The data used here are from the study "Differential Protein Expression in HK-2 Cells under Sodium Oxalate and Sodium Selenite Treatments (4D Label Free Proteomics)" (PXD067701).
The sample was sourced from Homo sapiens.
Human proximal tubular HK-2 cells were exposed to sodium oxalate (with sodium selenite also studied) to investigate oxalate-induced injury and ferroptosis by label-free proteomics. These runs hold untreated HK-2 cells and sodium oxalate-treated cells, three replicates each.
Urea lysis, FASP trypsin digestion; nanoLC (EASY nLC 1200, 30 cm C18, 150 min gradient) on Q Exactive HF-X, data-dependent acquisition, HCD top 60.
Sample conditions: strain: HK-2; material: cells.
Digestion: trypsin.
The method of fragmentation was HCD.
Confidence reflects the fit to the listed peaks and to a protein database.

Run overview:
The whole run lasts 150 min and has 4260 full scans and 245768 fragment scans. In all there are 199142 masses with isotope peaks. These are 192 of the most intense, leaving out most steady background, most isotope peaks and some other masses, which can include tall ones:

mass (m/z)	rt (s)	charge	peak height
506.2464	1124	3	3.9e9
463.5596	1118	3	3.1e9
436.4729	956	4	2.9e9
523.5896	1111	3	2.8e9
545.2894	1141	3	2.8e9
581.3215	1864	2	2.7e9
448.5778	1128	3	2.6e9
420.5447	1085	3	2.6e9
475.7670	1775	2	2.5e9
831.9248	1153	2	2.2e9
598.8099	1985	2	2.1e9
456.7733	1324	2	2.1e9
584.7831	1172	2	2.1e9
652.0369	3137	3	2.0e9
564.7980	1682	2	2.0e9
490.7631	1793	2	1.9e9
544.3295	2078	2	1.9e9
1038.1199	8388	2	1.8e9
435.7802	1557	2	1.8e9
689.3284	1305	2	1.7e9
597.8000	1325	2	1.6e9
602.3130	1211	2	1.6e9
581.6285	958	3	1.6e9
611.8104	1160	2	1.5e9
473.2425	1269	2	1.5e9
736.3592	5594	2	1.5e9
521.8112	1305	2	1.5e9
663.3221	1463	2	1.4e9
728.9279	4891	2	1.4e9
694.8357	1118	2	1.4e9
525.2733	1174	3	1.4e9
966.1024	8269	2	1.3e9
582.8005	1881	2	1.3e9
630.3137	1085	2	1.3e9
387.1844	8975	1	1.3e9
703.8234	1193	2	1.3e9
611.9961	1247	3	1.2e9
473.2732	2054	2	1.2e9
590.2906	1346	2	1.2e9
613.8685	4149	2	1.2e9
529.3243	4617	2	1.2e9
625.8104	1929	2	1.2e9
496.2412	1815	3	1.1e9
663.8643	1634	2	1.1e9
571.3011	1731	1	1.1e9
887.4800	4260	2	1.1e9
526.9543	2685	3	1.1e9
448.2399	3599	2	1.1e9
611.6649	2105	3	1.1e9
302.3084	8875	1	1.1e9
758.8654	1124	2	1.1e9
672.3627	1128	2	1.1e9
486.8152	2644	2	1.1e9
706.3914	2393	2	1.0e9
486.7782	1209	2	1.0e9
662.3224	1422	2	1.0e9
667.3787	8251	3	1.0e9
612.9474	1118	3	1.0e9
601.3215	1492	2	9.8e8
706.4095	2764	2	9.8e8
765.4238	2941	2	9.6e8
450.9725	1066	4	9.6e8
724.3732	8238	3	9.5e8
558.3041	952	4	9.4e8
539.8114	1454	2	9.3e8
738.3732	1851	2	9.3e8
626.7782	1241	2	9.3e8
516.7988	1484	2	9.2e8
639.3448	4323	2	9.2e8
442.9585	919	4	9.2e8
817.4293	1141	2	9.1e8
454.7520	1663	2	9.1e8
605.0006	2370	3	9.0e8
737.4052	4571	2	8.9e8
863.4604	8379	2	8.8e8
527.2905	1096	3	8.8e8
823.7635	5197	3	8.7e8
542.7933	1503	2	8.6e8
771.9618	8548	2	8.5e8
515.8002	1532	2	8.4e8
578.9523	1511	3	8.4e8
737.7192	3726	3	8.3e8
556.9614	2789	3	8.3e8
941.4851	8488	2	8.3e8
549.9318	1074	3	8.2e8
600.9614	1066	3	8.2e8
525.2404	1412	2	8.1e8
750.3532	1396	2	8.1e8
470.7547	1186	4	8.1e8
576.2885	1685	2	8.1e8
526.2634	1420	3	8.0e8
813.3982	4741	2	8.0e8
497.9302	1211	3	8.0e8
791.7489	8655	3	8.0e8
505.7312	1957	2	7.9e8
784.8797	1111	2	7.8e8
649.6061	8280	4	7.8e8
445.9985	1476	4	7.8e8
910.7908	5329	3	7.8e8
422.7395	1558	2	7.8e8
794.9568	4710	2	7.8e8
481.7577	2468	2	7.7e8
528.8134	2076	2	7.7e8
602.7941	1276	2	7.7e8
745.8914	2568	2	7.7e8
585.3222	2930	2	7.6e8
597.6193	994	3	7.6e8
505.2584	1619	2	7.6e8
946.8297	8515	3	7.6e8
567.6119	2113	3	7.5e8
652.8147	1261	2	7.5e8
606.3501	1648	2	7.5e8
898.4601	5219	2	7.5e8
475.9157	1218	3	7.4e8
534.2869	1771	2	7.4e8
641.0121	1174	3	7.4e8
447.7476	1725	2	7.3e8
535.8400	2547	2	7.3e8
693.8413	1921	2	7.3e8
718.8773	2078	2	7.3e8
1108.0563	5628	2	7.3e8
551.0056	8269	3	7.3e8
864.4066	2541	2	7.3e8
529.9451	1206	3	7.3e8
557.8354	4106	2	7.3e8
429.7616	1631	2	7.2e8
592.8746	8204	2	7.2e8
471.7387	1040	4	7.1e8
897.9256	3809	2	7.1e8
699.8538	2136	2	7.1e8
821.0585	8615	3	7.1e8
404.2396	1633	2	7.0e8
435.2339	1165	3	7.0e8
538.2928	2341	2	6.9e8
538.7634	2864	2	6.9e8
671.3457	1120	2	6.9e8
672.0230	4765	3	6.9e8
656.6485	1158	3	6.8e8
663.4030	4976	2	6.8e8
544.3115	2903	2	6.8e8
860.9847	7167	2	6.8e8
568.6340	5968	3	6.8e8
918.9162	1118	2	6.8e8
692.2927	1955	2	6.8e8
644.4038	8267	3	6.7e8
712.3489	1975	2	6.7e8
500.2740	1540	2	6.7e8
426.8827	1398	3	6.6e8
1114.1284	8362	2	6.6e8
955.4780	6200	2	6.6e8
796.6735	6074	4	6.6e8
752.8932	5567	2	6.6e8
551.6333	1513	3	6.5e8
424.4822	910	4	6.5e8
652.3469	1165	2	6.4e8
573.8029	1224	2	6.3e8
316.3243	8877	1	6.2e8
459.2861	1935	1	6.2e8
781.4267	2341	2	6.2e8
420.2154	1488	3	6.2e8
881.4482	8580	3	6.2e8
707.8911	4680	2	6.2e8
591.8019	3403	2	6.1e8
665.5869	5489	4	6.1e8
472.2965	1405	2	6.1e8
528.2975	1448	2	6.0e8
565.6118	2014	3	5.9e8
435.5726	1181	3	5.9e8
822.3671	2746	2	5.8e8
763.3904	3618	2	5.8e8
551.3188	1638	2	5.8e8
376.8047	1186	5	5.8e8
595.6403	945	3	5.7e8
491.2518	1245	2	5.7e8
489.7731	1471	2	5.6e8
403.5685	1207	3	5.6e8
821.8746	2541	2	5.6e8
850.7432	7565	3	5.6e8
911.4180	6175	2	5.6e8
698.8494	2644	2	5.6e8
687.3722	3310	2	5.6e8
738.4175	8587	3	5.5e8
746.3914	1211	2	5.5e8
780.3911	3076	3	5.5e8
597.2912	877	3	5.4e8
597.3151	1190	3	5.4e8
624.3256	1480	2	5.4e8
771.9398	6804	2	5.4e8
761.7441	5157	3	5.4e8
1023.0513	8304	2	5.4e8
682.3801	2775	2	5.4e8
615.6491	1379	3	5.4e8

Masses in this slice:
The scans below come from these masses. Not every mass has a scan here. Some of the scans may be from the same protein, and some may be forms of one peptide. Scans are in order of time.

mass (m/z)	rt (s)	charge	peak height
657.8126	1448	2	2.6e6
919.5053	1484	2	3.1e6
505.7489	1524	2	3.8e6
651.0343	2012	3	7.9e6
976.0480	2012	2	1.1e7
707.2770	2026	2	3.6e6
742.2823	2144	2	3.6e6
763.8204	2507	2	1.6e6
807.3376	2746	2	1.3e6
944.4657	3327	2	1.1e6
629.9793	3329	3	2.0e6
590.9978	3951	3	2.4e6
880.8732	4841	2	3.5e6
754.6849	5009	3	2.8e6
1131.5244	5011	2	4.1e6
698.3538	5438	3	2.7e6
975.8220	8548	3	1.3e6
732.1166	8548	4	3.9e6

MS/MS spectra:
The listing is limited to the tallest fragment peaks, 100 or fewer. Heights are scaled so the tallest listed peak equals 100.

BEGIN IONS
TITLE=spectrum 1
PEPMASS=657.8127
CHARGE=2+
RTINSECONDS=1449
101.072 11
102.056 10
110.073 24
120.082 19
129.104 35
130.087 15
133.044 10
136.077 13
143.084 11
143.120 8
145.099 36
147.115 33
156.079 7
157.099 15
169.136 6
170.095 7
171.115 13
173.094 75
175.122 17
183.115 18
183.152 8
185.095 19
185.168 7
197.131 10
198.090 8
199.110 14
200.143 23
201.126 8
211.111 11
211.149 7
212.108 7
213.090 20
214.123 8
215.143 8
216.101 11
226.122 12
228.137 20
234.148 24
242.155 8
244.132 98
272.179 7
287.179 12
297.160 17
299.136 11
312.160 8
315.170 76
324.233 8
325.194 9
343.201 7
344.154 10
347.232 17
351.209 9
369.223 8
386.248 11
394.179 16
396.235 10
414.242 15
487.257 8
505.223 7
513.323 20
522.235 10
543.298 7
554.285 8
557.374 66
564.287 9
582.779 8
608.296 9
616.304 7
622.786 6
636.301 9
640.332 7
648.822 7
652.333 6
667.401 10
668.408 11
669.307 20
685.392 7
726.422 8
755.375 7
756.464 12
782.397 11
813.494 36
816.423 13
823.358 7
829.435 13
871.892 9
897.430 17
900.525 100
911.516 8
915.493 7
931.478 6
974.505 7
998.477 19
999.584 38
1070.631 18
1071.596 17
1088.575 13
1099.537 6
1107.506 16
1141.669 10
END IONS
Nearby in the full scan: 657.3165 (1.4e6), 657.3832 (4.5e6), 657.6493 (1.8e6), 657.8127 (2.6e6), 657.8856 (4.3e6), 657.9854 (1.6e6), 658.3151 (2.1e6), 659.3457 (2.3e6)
Annotated peaks:
ion	m/z
y1	147.115
y2	234.148
y3	394.179
y4	522.235
y5	669.307
y6	782.397
y7	897.430
y8	998.477
y9	1099.537
b3	216.101
y1-H2O	129.104
y1-NH3	130.087
y4-NH3	505.223
b3-H2O	198.090
b4-H2O	299.136
imm. Q	101.072
imm. F	120.082
imm. C(cam)	133.044
Best hit: GGTTTDLFQC(cam)SK
P(correct): 90%
Other contenders: none close
Protein: Transcription elongation factor A protein 3 (TCEA3, O75764)

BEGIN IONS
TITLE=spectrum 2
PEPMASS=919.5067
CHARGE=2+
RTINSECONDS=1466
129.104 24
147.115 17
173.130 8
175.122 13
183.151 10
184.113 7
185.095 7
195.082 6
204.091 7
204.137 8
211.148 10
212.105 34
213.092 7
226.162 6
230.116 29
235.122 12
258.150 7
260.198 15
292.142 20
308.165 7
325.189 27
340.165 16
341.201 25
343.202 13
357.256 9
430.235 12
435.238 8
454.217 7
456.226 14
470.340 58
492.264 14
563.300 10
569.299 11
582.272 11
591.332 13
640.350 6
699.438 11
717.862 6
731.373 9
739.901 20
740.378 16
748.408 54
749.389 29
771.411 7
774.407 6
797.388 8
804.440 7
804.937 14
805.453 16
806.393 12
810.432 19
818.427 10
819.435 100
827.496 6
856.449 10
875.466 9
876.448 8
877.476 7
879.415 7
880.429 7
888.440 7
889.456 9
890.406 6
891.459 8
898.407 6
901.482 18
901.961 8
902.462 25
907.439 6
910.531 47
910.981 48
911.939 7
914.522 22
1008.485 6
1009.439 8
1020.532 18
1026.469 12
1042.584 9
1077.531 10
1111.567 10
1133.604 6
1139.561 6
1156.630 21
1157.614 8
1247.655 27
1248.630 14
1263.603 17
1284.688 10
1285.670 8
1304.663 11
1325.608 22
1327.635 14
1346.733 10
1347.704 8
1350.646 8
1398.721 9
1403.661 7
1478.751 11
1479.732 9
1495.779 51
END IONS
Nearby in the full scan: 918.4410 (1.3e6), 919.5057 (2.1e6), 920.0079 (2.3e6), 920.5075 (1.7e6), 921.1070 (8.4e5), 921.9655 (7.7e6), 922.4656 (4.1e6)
Annotated peaks:
ion	m/z
y1	147.115
y2	260.198
y4	470.340
y6	699.438
y7	827.496
y8	914.522
y9	1042.584
y10	1156.630
y11	1284.688
y12	1398.721
y13	1495.779
y13++	748.408
y14++	804.937
b2	230.116
b3	343.202
b10	1139.561
y13-NH3	1478.751
b2-H2O	212.105
b3-H2O	325.189
b8-NH3	907.439
b12-H2O	1350.646
prec-NH3++	910.981
Best hit: QTLPNQNQSQTQPLLK
P(correct): 99%
Other contenders: none close
Protein: Cell division cycle and apoptosis regulator protein 1 (CCAR1, Q8IX12)

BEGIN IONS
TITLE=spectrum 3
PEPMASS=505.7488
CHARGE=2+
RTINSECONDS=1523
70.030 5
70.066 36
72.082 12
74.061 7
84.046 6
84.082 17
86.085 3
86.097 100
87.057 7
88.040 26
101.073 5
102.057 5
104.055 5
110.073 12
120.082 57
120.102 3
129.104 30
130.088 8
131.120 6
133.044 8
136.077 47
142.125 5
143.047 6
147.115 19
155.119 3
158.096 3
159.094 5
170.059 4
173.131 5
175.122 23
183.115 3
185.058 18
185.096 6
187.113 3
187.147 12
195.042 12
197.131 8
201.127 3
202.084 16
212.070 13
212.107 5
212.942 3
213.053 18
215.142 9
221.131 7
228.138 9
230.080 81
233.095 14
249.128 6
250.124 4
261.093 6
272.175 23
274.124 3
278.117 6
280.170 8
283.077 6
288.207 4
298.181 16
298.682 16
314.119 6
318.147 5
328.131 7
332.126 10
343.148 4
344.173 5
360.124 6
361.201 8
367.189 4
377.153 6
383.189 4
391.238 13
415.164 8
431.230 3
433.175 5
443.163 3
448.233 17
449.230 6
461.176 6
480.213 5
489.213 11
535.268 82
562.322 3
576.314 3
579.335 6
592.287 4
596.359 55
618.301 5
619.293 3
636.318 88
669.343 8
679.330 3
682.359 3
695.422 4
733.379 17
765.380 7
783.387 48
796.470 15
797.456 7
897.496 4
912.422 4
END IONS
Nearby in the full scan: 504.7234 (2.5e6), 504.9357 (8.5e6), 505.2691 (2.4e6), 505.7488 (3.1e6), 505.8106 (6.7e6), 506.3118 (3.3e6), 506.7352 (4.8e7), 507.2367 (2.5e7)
Annotated peaks:
ion	m/z
y1	147.115
y3	391.238
y5	636.318
y6	733.379
y6++	367.189
b2	278.117
b4	489.213
y1-H2O	129.104
y1-NH3	130.088
y5-NH3	619.293
b2-NH3	261.093
a2	250.124
internal PNM	343.148
imm. P	70.066
imm. K-NH3	84.082
imm. N	87.057
imm. M	104.055
imm. F	120.082
imm. Y	136.077
Best hit: YNPNMPFK
P(correct): 95%
Other contenders: none close
Protein: Cell division cycle and apoptosis regulator protein 1 (CCAR1, Q8IX12)

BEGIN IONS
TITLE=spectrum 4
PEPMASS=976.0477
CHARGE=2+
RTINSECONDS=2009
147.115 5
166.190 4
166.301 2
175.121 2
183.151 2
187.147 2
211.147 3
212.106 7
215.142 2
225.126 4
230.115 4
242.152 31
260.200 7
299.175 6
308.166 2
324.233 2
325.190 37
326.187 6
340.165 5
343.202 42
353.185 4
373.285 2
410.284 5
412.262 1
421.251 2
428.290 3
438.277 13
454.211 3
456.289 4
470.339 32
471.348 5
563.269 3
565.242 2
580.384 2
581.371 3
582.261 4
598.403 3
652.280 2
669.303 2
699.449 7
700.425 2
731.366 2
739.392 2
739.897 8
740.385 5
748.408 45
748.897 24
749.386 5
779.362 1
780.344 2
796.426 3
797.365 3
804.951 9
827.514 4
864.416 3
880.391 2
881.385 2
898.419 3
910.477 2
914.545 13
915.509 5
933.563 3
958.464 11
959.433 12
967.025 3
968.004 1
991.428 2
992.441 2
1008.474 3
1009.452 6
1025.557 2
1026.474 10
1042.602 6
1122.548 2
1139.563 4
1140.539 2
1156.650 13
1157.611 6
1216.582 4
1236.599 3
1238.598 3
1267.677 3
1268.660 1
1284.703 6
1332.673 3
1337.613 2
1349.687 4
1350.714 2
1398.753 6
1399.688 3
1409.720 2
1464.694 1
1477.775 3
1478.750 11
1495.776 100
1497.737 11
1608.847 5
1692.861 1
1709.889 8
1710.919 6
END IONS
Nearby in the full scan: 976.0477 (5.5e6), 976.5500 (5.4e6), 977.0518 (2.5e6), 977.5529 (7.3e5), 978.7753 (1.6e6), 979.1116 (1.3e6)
Compared with scan 2, the neutral mass is about 113.08 Da heavier. Shared peaks include scan 2's y4, y6, y7, y9, y10, y11, y13++ and y14++. Moved by the same mass: scan 2's b2 to 343.202 (b3 here), b3 to 456.289 (b4 here).
Annotated peaks:
ion	m/z
y1	147.115
y2	260.200
y3	373.285
y4	470.339
y5	598.403
y6	699.449
y7	827.514
y8	914.545
y9	1042.602
y10	1156.650
y11	1284.703
y12	1398.753
y13++	748.408
y14++	804.951
b2	242.152
b3	343.202
b4	456.289
y5-NH3	581.371
y11-NH3	1267.677
y13-H2O	1477.775
y13-H2O++	739.392
y13-NH3++	739.897
y14-NH3++	796.426
b2-NH3	225.126
b3-H2O	325.190
b4-H2O	438.277
a4	428.290
internal LP-CO	183.151
internal TL-CO	187.147
internal LP	211.147
internal PN	212.106
internal TL	215.142
internal QT	230.115
internal PLL	324.233
internal PNQ	340.165
internal PNQN	454.211
internal PNQNQS	669.303
Best hit: IQTLPNQNQSQTQPLLK
P(correct): 99%
Other contenders: none close
Protein: Cell division cycle and apoptosis regulator protein 1 (CCAR1, Q8IX12)

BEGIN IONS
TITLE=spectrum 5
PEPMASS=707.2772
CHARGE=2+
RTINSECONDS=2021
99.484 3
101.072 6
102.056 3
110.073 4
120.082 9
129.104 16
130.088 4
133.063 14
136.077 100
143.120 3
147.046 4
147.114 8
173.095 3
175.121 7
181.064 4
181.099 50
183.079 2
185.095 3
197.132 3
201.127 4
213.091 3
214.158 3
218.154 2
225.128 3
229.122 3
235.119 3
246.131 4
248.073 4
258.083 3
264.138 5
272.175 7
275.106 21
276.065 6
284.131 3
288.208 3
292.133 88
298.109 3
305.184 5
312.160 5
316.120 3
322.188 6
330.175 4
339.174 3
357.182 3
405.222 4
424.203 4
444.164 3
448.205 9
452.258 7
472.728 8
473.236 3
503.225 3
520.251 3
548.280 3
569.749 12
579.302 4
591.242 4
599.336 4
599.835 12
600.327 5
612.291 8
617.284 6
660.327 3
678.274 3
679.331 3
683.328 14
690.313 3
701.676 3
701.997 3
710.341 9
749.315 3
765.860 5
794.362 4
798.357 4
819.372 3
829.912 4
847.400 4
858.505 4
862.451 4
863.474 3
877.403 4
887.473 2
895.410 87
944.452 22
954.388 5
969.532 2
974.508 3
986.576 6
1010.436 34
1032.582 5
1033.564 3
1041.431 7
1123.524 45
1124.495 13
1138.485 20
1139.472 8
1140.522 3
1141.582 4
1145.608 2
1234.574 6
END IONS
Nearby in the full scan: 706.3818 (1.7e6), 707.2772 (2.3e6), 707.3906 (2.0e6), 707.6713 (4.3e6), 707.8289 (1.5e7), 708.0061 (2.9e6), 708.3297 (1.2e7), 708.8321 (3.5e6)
Annotated peaks:
ion	m/z
y1	175.121
y2	288.208
y4	548.280
y5	679.331
y6	794.362
y7	954.388
y8	1041.431
y9	1138.485
y9++	569.749
b2	276.065
a2	248.073
imm. E	102.056
Best hit: DC(cam)PSC(cam)DMMELR
P(correct): 90%
Other contenders: none close
Protein: Cell division cycle and apoptosis regulator protein 1 (CCAR1, Q8IX12)

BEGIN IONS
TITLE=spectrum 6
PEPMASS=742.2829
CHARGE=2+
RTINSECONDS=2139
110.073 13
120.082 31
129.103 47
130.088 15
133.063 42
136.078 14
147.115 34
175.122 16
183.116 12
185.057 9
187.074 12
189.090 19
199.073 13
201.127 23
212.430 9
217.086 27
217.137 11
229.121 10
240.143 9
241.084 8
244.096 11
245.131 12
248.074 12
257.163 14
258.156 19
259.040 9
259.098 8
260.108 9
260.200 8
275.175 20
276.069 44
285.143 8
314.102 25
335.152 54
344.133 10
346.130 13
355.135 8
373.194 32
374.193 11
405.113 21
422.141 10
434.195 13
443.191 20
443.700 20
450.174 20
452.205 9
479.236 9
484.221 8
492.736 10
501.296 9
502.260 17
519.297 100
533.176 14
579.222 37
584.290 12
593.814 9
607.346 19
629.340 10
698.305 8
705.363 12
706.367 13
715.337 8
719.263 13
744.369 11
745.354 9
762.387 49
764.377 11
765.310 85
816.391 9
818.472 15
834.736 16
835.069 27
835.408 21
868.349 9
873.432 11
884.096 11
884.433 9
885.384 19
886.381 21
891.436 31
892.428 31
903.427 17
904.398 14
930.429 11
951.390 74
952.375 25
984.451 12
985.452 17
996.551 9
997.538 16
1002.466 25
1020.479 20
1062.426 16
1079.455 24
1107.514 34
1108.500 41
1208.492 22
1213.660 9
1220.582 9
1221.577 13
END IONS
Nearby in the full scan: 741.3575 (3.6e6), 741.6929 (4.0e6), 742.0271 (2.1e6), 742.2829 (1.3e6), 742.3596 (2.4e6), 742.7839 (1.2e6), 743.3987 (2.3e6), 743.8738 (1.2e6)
Annotated peaks:
ion	m/z
y1	175.122
y2	335.152
y3	450.174
y4	579.222
y5	765.310
y6	951.390
y7	1079.455
y8	1208.492
b2	276.069
b3	405.113
b4	533.176
b5	719.263
y7-NH3	1062.426
a2	248.074
Best hit: DC(cam)EQWWEDC(cam)R
P(correct): 99%
Other contenders: none close
Protein: Folate receptor alpha (FOLR1, P15328)

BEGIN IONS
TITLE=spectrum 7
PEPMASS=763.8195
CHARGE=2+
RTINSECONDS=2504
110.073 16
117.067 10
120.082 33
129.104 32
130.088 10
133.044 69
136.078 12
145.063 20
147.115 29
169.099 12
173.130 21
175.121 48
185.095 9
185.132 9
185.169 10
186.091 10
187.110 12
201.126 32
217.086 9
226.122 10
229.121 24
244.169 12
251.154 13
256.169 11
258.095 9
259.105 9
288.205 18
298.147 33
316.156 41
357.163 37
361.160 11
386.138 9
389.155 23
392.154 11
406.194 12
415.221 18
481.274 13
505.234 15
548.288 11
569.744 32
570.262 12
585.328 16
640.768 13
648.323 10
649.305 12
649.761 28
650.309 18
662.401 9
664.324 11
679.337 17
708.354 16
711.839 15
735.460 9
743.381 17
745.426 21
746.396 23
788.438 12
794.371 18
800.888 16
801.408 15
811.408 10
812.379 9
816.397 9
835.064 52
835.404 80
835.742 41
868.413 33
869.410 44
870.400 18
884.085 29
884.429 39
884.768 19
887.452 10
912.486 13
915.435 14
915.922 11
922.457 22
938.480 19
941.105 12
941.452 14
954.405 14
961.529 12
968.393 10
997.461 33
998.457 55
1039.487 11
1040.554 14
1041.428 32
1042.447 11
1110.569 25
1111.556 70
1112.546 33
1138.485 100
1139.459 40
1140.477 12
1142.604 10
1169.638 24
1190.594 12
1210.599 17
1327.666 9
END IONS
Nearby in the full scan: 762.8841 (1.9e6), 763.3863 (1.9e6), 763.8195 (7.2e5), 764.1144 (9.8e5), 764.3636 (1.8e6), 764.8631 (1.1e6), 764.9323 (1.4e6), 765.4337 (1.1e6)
Against scan 5, this peptide measures about 113.08 Da heavier. Recurring here: that scan's y2, y4, y5, y6, y7, y8, y9 and y9++. Moved by the same mass: that scan's b2 to 389.155 (b3 here).
Annotated peaks:
ion	m/z
y1	175.121
y2	288.205
y4	548.288
y5	679.337
y6	794.371
y7	954.405
y8	1041.428
y9	1138.485
y9++	569.744
y10++	649.761
b2	229.121
b3	389.155
a2	201.126
a3	361.160
imm. C(cam)	133.044
Best hit: LDC(cam)PSC(cam)DMMELR
P(correct): 99%
Other contenders: none close
Protein: Cell division cycle and apoptosis regulator protein 1 (CCAR1, Q8IX12)

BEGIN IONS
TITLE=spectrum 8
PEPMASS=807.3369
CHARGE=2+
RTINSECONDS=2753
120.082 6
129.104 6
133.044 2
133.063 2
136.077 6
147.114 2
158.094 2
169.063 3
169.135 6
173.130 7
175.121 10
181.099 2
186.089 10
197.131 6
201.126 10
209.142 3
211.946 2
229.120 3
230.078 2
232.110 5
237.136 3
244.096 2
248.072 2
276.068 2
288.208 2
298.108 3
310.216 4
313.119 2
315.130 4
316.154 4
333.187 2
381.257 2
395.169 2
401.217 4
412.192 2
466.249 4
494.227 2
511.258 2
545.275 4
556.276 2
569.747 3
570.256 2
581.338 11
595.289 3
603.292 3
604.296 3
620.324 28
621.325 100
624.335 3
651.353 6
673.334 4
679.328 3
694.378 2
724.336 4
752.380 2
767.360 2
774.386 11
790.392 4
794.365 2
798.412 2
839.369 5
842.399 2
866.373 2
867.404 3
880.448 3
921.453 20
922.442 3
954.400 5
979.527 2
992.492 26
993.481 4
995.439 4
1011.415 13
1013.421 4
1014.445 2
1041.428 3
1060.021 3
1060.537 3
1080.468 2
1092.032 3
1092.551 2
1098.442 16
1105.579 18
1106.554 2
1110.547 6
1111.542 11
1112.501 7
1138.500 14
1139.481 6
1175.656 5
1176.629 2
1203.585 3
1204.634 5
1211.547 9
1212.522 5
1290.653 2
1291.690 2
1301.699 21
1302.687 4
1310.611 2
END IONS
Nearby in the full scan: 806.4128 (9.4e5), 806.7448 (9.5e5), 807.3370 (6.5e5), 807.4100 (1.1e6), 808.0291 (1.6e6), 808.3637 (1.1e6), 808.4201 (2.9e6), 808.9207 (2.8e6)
Relative to scan 7, this peptide measures about 87.03 Da heavier. Shared peaks include scan 7's y1, y2, y5, y6, y7, y8 and y9++. Moved by the same mass: scan 7's b2 to 316.154 (b3 here).
Annotated peaks:
ion	m/z
y1	175.121
y2	288.208
y5	679.328
y6	794.365
y7	954.400
y8	1041.428
y9++	569.747
b2	201.126
b3	316.154
y1-NH3	158.094
a2	173.130
imm. C(cam)	133.044
Best hit: SLDC(cam)PSC(cam)DMMELR
P(correct): 90%
Other contenders: none close
Protein: Cell division cycle and apoptosis regulator protein 1 (CCAR1, Q8IX12)

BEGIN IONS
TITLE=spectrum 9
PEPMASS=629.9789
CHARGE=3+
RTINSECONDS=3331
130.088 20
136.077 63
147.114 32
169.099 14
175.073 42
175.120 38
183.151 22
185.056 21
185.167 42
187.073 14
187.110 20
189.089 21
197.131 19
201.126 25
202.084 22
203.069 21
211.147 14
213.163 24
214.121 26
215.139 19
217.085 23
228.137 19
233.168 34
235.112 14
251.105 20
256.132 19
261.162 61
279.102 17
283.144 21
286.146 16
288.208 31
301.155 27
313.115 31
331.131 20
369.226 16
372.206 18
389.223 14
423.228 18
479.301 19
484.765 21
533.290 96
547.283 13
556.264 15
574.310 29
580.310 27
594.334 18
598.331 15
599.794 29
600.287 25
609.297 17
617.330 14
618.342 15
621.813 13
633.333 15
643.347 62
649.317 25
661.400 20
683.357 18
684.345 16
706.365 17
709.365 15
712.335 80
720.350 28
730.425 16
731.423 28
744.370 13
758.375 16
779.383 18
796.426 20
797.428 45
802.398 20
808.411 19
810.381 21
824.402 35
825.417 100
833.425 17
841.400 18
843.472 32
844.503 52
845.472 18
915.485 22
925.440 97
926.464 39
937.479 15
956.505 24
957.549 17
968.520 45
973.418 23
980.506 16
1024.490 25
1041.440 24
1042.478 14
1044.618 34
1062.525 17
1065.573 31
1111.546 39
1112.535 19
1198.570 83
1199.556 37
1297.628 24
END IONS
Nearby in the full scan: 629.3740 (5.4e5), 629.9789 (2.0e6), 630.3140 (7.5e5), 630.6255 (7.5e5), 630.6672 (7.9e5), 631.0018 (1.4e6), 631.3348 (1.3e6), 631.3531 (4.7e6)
Annotated peaks:
ion	m/z
y1	147.114
y4	479.301
y5	594.334
y6	709.365
y7	824.402
y8	925.440
y9	1024.490
y10	1111.546
y10++	556.264
y11	1198.570
y11++	599.794
y12	1297.628
y12++	649.317
y14++	779.383
b2	203.069
b3	331.131
y1-NH3	130.088
b2-H2O	185.056
b3-H2O	313.115
a2	175.073
internal QFL	389.223
Best hit: DSQFLVSSVTDDDFGKK
P(correct): 99%
Other contenders: none close
Protein: NF-X1-type zinc finger protein NFXL1 (NFXL1, Q6ZNB6)

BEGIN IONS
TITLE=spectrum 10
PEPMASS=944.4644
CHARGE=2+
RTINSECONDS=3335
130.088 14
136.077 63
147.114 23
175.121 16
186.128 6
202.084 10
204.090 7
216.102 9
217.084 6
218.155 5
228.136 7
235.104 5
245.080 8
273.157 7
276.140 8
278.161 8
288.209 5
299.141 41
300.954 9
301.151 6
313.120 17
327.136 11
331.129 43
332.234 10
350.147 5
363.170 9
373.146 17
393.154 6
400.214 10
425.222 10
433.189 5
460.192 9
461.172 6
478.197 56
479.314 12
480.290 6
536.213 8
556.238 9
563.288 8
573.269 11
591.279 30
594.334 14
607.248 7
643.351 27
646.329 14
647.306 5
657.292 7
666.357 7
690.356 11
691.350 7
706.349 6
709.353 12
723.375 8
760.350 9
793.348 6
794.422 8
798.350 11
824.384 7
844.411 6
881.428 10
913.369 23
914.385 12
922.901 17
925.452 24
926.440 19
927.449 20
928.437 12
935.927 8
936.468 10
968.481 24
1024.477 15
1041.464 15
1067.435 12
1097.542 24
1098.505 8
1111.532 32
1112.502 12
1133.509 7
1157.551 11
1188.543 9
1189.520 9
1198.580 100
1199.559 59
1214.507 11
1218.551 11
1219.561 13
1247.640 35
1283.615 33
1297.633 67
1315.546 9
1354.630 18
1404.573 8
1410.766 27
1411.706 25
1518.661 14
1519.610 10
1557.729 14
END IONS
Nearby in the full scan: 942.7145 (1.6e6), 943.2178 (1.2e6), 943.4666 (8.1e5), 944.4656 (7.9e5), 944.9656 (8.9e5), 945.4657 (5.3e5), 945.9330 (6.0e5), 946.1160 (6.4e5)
The same neutral mass as scan 9, at another charge and at about the same time. The peaks in common include scan 9's y1, y5, y6, y7, y9, y10, y11 and y12.
Annotated peaks:
ion	m/z
y1	147.114
y3	332.234
y5	594.334
y6	709.353
y7	824.384
y9	1024.477
y10	1111.532
y11	1198.580
y12	1297.633
b3	331.129
b4	478.197
b5	591.279
b6	690.356
y1-NH3	130.088
y6-H2O	691.350
b3-H2O	313.120
b4-H2O	460.192
b4-NH3	461.172
b5-H2O	573.269
b7-NH3	760.350
a5	563.288
prec-NH3++	935.927
internal SQF	363.170
Best hit: DSQFLVSSVTDDDFGKK
P(correct): 99%
Other contenders: none close
Protein: NF-X1-type zinc finger protein NFXL1 (NFXL1, Q6ZNB6)

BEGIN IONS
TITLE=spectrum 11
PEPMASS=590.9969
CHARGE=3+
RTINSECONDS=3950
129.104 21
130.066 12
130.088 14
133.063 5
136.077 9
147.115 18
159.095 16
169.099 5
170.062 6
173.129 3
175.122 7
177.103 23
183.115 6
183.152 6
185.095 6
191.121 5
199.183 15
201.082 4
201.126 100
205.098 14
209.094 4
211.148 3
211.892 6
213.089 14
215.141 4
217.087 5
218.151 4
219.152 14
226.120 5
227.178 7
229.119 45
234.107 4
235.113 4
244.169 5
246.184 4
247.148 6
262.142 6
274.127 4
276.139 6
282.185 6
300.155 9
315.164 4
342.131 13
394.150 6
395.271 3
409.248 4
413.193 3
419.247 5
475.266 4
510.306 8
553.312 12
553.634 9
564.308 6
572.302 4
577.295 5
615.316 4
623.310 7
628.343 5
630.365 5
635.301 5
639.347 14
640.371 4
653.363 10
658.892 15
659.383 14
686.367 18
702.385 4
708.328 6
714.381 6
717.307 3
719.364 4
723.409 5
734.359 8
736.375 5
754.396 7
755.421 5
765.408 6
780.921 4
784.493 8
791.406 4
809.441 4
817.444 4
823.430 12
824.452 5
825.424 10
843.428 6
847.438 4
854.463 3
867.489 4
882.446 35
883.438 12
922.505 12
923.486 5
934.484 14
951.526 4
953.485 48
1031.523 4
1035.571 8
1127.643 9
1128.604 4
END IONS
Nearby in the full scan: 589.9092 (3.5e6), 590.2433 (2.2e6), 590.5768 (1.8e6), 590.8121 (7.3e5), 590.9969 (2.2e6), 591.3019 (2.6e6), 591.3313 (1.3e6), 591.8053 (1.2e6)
Annotated peaks:
ion	m/z
y1	147.115
y2	218.151
y4	475.266
y6	686.367
y7	823.430
y8	922.505
y9	1035.571
y12++	658.892
y13++	723.409
y14++	780.921
b2	211.148
b6	623.310
y1-H2O	129.104
y1-NH3	130.088
y2-NH3	201.126
a2	183.152
internal PAI	282.185
internal PDE	342.131
internal PAII	395.271
imm. W	159.095
Best hit: LPDEPAIIVHPNWAAK
P(correct): 99%
Other contenders: none close
Protein: Cell division cycle and apoptosis regulator protein 1 (CCAR1, Q8IX12)

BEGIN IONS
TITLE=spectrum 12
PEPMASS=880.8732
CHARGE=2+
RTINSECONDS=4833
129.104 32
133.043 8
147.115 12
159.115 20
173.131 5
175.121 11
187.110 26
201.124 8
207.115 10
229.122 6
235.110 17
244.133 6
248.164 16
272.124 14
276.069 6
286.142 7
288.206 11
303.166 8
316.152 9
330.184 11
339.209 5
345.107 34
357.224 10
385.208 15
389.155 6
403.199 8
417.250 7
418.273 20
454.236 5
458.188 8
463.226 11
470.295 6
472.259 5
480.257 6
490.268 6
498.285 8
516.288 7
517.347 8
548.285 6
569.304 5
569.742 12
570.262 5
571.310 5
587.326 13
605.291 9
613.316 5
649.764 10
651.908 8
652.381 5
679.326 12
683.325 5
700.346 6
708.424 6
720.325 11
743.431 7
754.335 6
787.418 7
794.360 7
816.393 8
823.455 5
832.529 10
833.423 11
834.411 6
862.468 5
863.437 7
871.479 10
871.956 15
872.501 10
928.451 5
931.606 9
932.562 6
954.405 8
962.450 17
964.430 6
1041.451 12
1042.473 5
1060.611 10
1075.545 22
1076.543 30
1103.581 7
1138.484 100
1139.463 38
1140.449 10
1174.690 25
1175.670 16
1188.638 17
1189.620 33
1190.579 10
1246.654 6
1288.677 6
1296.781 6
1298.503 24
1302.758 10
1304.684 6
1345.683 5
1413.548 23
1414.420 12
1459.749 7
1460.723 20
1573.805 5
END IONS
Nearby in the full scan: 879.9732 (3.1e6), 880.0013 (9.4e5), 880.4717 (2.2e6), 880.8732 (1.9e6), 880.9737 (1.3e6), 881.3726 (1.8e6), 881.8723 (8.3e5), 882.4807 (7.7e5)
Compared with scan 8, the neutral mass is about 147.07 Da heavier. Shared peaks include scan 8's y1, y2, y5, y6, y7 and y9++. Shifted by that mass: scan 8's b3 to 463.226 (b4 here).
Annotated peaks:
ion	m/z
y1	175.121
y2	288.206
y3	417.250
y4	548.285
y5	679.326
y6	794.360
y7	954.405
y9	1138.484
y9++	569.742
y10	1298.503
y10++	649.764
y11	1413.548
b2	235.110
b4	463.226
b3-H2O	330.184
a2	207.115
internal SLD	316.152
internal LDC(cam)	389.155
imm. C(cam)	133.043
Best hit: FSLDC(cam)PSC(cam)DMMELR
P(correct): 99%
Other contenders: none close
Protein: Cell division cycle and apoptosis regulator protein 1 (CCAR1, Q8IX12)

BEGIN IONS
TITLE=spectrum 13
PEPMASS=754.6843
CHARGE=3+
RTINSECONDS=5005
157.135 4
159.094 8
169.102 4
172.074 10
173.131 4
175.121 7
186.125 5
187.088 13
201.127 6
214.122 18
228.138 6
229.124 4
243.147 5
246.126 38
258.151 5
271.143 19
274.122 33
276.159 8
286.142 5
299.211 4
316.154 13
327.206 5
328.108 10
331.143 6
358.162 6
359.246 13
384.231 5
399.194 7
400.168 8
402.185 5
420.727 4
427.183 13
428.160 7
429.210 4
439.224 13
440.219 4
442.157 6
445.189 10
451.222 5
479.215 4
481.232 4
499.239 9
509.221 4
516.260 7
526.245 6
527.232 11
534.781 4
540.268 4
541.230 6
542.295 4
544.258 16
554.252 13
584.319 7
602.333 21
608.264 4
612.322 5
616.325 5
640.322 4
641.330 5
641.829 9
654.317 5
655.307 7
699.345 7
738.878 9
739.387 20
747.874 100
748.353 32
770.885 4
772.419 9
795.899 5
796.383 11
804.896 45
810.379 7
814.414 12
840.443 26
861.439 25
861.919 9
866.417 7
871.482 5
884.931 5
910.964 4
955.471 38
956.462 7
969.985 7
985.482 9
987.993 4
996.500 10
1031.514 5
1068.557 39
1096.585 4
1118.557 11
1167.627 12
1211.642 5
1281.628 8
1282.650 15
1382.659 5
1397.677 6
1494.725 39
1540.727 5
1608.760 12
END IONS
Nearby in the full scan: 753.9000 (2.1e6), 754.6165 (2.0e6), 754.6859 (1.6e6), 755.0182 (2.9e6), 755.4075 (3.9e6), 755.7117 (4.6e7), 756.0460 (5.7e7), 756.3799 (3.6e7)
Annotated peaks:
ion	m/z
y1	175.121
y7	814.414
y9	985.482
y12	1281.628
b2	274.122
b3	402.185
y4-NH3++	229.124
y6-H2O	699.345
y7-NH3++	399.194
a2	246.126
imm. W	159.094
Best hit: C(cam)IQMWFDPAQGNPNEEVAR
P(correct): 90%
Other contenders: none close
Protein: Folate receptor alpha (FOLR1, P15328)

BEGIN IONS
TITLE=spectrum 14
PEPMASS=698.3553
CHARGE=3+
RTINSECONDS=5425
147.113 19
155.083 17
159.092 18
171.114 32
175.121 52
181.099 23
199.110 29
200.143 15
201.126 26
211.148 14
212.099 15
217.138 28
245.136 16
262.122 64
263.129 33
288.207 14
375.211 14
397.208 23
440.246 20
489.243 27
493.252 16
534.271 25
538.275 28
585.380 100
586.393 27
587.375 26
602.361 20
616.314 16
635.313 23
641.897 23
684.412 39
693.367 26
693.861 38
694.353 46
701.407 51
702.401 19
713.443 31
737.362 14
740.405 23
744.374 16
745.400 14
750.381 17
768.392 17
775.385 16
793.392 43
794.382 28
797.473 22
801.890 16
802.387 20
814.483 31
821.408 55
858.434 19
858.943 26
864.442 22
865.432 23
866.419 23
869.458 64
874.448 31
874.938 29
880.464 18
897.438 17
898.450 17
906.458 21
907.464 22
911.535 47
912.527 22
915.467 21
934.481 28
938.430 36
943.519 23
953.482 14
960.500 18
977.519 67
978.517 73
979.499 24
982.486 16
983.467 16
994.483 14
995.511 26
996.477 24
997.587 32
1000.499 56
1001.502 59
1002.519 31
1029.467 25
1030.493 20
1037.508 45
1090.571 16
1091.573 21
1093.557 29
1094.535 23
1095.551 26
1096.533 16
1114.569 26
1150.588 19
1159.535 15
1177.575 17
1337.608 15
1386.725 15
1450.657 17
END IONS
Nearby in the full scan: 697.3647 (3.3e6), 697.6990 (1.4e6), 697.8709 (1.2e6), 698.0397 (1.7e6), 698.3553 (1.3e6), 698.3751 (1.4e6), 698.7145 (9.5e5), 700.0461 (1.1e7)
Annotated peaks:
ion	m/z
y1	147.113
y3	397.208
y3++	199.110
y4	534.271
y5	635.313
y6	821.408
y7	934.481
y9	1177.575
y10	1337.608
y11	1450.657
y12++	775.385
b9	1030.493
b10	1159.535
y14-H2O++	865.432
b8-H2O	898.450
imm. W	159.092
Best hit: FPTPTVLC(cam)NEIWTHSYK
P(correct): 90%
Other contenders: none close
Protein: Folate receptor alpha (FOLR1, P15328)

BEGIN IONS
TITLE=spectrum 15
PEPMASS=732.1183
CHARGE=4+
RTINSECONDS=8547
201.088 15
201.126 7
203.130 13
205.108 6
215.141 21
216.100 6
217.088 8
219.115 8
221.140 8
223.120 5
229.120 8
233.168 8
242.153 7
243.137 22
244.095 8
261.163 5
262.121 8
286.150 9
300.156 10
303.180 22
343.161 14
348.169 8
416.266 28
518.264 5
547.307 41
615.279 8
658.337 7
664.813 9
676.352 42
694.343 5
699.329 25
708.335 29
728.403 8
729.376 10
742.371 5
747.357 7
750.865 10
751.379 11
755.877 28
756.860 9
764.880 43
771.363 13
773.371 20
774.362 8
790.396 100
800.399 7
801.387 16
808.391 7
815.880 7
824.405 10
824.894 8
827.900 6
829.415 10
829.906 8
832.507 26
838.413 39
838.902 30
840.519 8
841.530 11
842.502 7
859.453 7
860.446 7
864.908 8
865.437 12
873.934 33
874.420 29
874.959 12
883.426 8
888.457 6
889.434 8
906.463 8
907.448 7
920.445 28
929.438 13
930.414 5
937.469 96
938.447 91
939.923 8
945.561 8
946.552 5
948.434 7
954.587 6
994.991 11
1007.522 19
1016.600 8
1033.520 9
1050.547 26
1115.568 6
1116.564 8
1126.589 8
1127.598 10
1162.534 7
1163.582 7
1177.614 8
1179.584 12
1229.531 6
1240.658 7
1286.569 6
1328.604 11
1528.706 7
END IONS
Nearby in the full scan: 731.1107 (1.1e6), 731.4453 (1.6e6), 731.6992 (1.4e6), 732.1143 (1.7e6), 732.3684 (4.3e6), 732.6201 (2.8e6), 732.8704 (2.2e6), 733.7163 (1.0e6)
Annotated peaks:
ion	m/z
y2	303.180
y3	416.266
y4	547.307
y5	676.352
y6	790.396
y7	937.469
y8	1050.547
y9	1179.584
y12++	755.877
y19++	1163.582
b2	243.137
b10	1229.531
b10++	615.279
b11	1328.604
b11++	664.813
b12++	708.335
b13	1528.706
b13++	764.880
b14++	838.413
b15++	873.934
b16++	938.447
b17++	994.991
y2-NH3	286.150
y5-H2O	658.337
y6-NH3	773.371
y7-NH3	920.445
y8-NH3	1033.520
b12-H2O++	699.329
b14-H2O++	829.415
b14-NH3++	829.906
b15-H2O++	864.908
b16-H2O++	929.438
b19-H2O++	1116.564
a2	215.141
internal AE	201.088
internal SL	201.126
internal NE-CO	216.100
internal FA	219.115
internal EV	229.120
internal LF-CO	233.168
internal LQ	242.153
internal NE	244.095
internal LF	261.163
internal FN	262.121
Best hit: LEDNKEHSFEVSLFAELFNEMLQR
P(correct): 99%
Other contenders: none close
Protein: Cell division cycle and apoptosis regulator protein 1 (CCAR1, Q8IX12)

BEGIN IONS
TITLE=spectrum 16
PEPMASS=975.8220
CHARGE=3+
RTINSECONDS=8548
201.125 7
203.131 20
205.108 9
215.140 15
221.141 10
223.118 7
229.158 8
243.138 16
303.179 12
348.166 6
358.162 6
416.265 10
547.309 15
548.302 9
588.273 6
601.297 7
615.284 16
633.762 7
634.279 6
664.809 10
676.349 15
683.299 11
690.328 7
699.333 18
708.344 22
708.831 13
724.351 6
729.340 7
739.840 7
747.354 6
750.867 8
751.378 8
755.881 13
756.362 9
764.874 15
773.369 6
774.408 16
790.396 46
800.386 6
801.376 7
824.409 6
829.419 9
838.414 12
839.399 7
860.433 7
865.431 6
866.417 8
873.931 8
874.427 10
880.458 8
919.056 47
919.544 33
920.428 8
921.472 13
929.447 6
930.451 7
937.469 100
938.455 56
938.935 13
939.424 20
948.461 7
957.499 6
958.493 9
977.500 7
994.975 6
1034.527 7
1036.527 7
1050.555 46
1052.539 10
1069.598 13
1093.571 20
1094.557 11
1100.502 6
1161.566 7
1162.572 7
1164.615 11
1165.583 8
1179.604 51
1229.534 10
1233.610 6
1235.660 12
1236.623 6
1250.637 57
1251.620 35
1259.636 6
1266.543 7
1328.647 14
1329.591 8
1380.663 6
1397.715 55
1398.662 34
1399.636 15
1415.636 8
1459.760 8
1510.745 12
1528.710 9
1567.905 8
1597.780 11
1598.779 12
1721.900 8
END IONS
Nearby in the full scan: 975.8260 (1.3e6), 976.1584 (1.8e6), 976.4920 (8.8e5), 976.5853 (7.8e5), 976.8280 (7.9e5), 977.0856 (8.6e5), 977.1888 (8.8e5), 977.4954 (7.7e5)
Same neutral mass as scan 15, at another charge and at about the same time. The peaks in common include scan 15's y3, y4, y5, y6, y7, y8, y9 and y12++.
Annotated peaks:
ion	m/z
y2	303.179
y3	416.265
y4	547.309
y5	676.349
y6	790.396
y7	937.469
y8	1050.555
y9	1179.604
y10	1250.637
y11	1397.715
y12	1510.745
y12++	755.881
y13	1597.780
b2	243.138
b3	358.162
b6	729.340
b7	866.417
b9	1100.502
b10	1229.534
b10++	615.284
b11	1328.647
b11++	664.809
b12	1415.636
b12++	708.344
b13	1528.710
b13++	764.874
b14++	838.414
b15++	873.931
b16++	938.455
b17++	994.975
y6-NH3	773.369
y7-NH3	920.428
y9-H2O	1161.566
y9-NH3	1162.572
y10-NH3	1233.610
y11-NH3	1380.663
b12-H2O++	699.333
b13-NH3++	756.362
b14-H2O++	829.419
b15-NH3++	865.431
b16-H2O++	929.447
a2	215.140
internal SL	201.125
b15++ isotope	874.427
y13 isotope	1598.779
Best hit: LEDNKEHSFEVSLFAELFNEMLQR
P(correct): 99%
Other contenders: none close
Protein: Cell division cycle and apoptosis regulator protein 1 (CCAR1, Q8IX12)

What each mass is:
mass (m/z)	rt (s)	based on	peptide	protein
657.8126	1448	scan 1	GGTTTDLFQC(cam)SK	TCEA3
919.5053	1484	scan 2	QTLPNQNQSQTQPLLK	CCAR1
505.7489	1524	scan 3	YNPNMPFK	CCAR1
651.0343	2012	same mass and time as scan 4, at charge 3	IQTLPNQNQSQTQPLLK	CCAR1
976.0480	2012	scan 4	IQTLPNQNQSQTQPLLK	CCAR1
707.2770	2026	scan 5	DC(cam)PSC(cam)DMMELR	CCAR1
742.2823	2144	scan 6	DC(cam)EQWWEDC(cam)R	FOLR1
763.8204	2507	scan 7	LDC(cam)PSC(cam)DMMELR	CCAR1
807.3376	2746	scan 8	SLDC(cam)PSC(cam)DMMELR	CCAR1
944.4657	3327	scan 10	DSQFLVSSVTDDDFGKK	NFXL1
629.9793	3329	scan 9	DSQFLVSSVTDDDFGKK	NFXL1
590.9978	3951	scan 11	LPDEPAIIVHPNWAAK	CCAR1
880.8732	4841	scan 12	FSLDC(cam)PSC(cam)DMMELR	CCAR1
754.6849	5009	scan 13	C(cam)IQMWFDPAQGNPNEEVAR	FOLR1
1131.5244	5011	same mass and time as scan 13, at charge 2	C(cam)IQMWFDPAQGNPNEEVAR	FOLR1
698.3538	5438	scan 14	FPTPTVLC(cam)NEIWTHSYK	FOLR1
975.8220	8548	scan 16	LEDNKEHSFEVSLFAELFNEMLQR	CCAR1
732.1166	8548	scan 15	LEDNKEHSFEVSLFAELFNEMLQR	CCAR1

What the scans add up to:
- Scans 2, 3, 4, 5, 7, 8, 11, 12, 15 and 16: 9 peptides of Cell division cycle and apoptosis regulator protein 1 (CCAR1, Q8IX12). These scans cover residues 192-199, 205-221, 369-382, 723-738 and 757-780 of its 1150 residues.
- Scans 6, 13 and 14: 3 peptides of Folate receptor alpha (FOLR1, P15328). These scans cover residues 138-147, 182-198 and 209-227 of its 257 residues.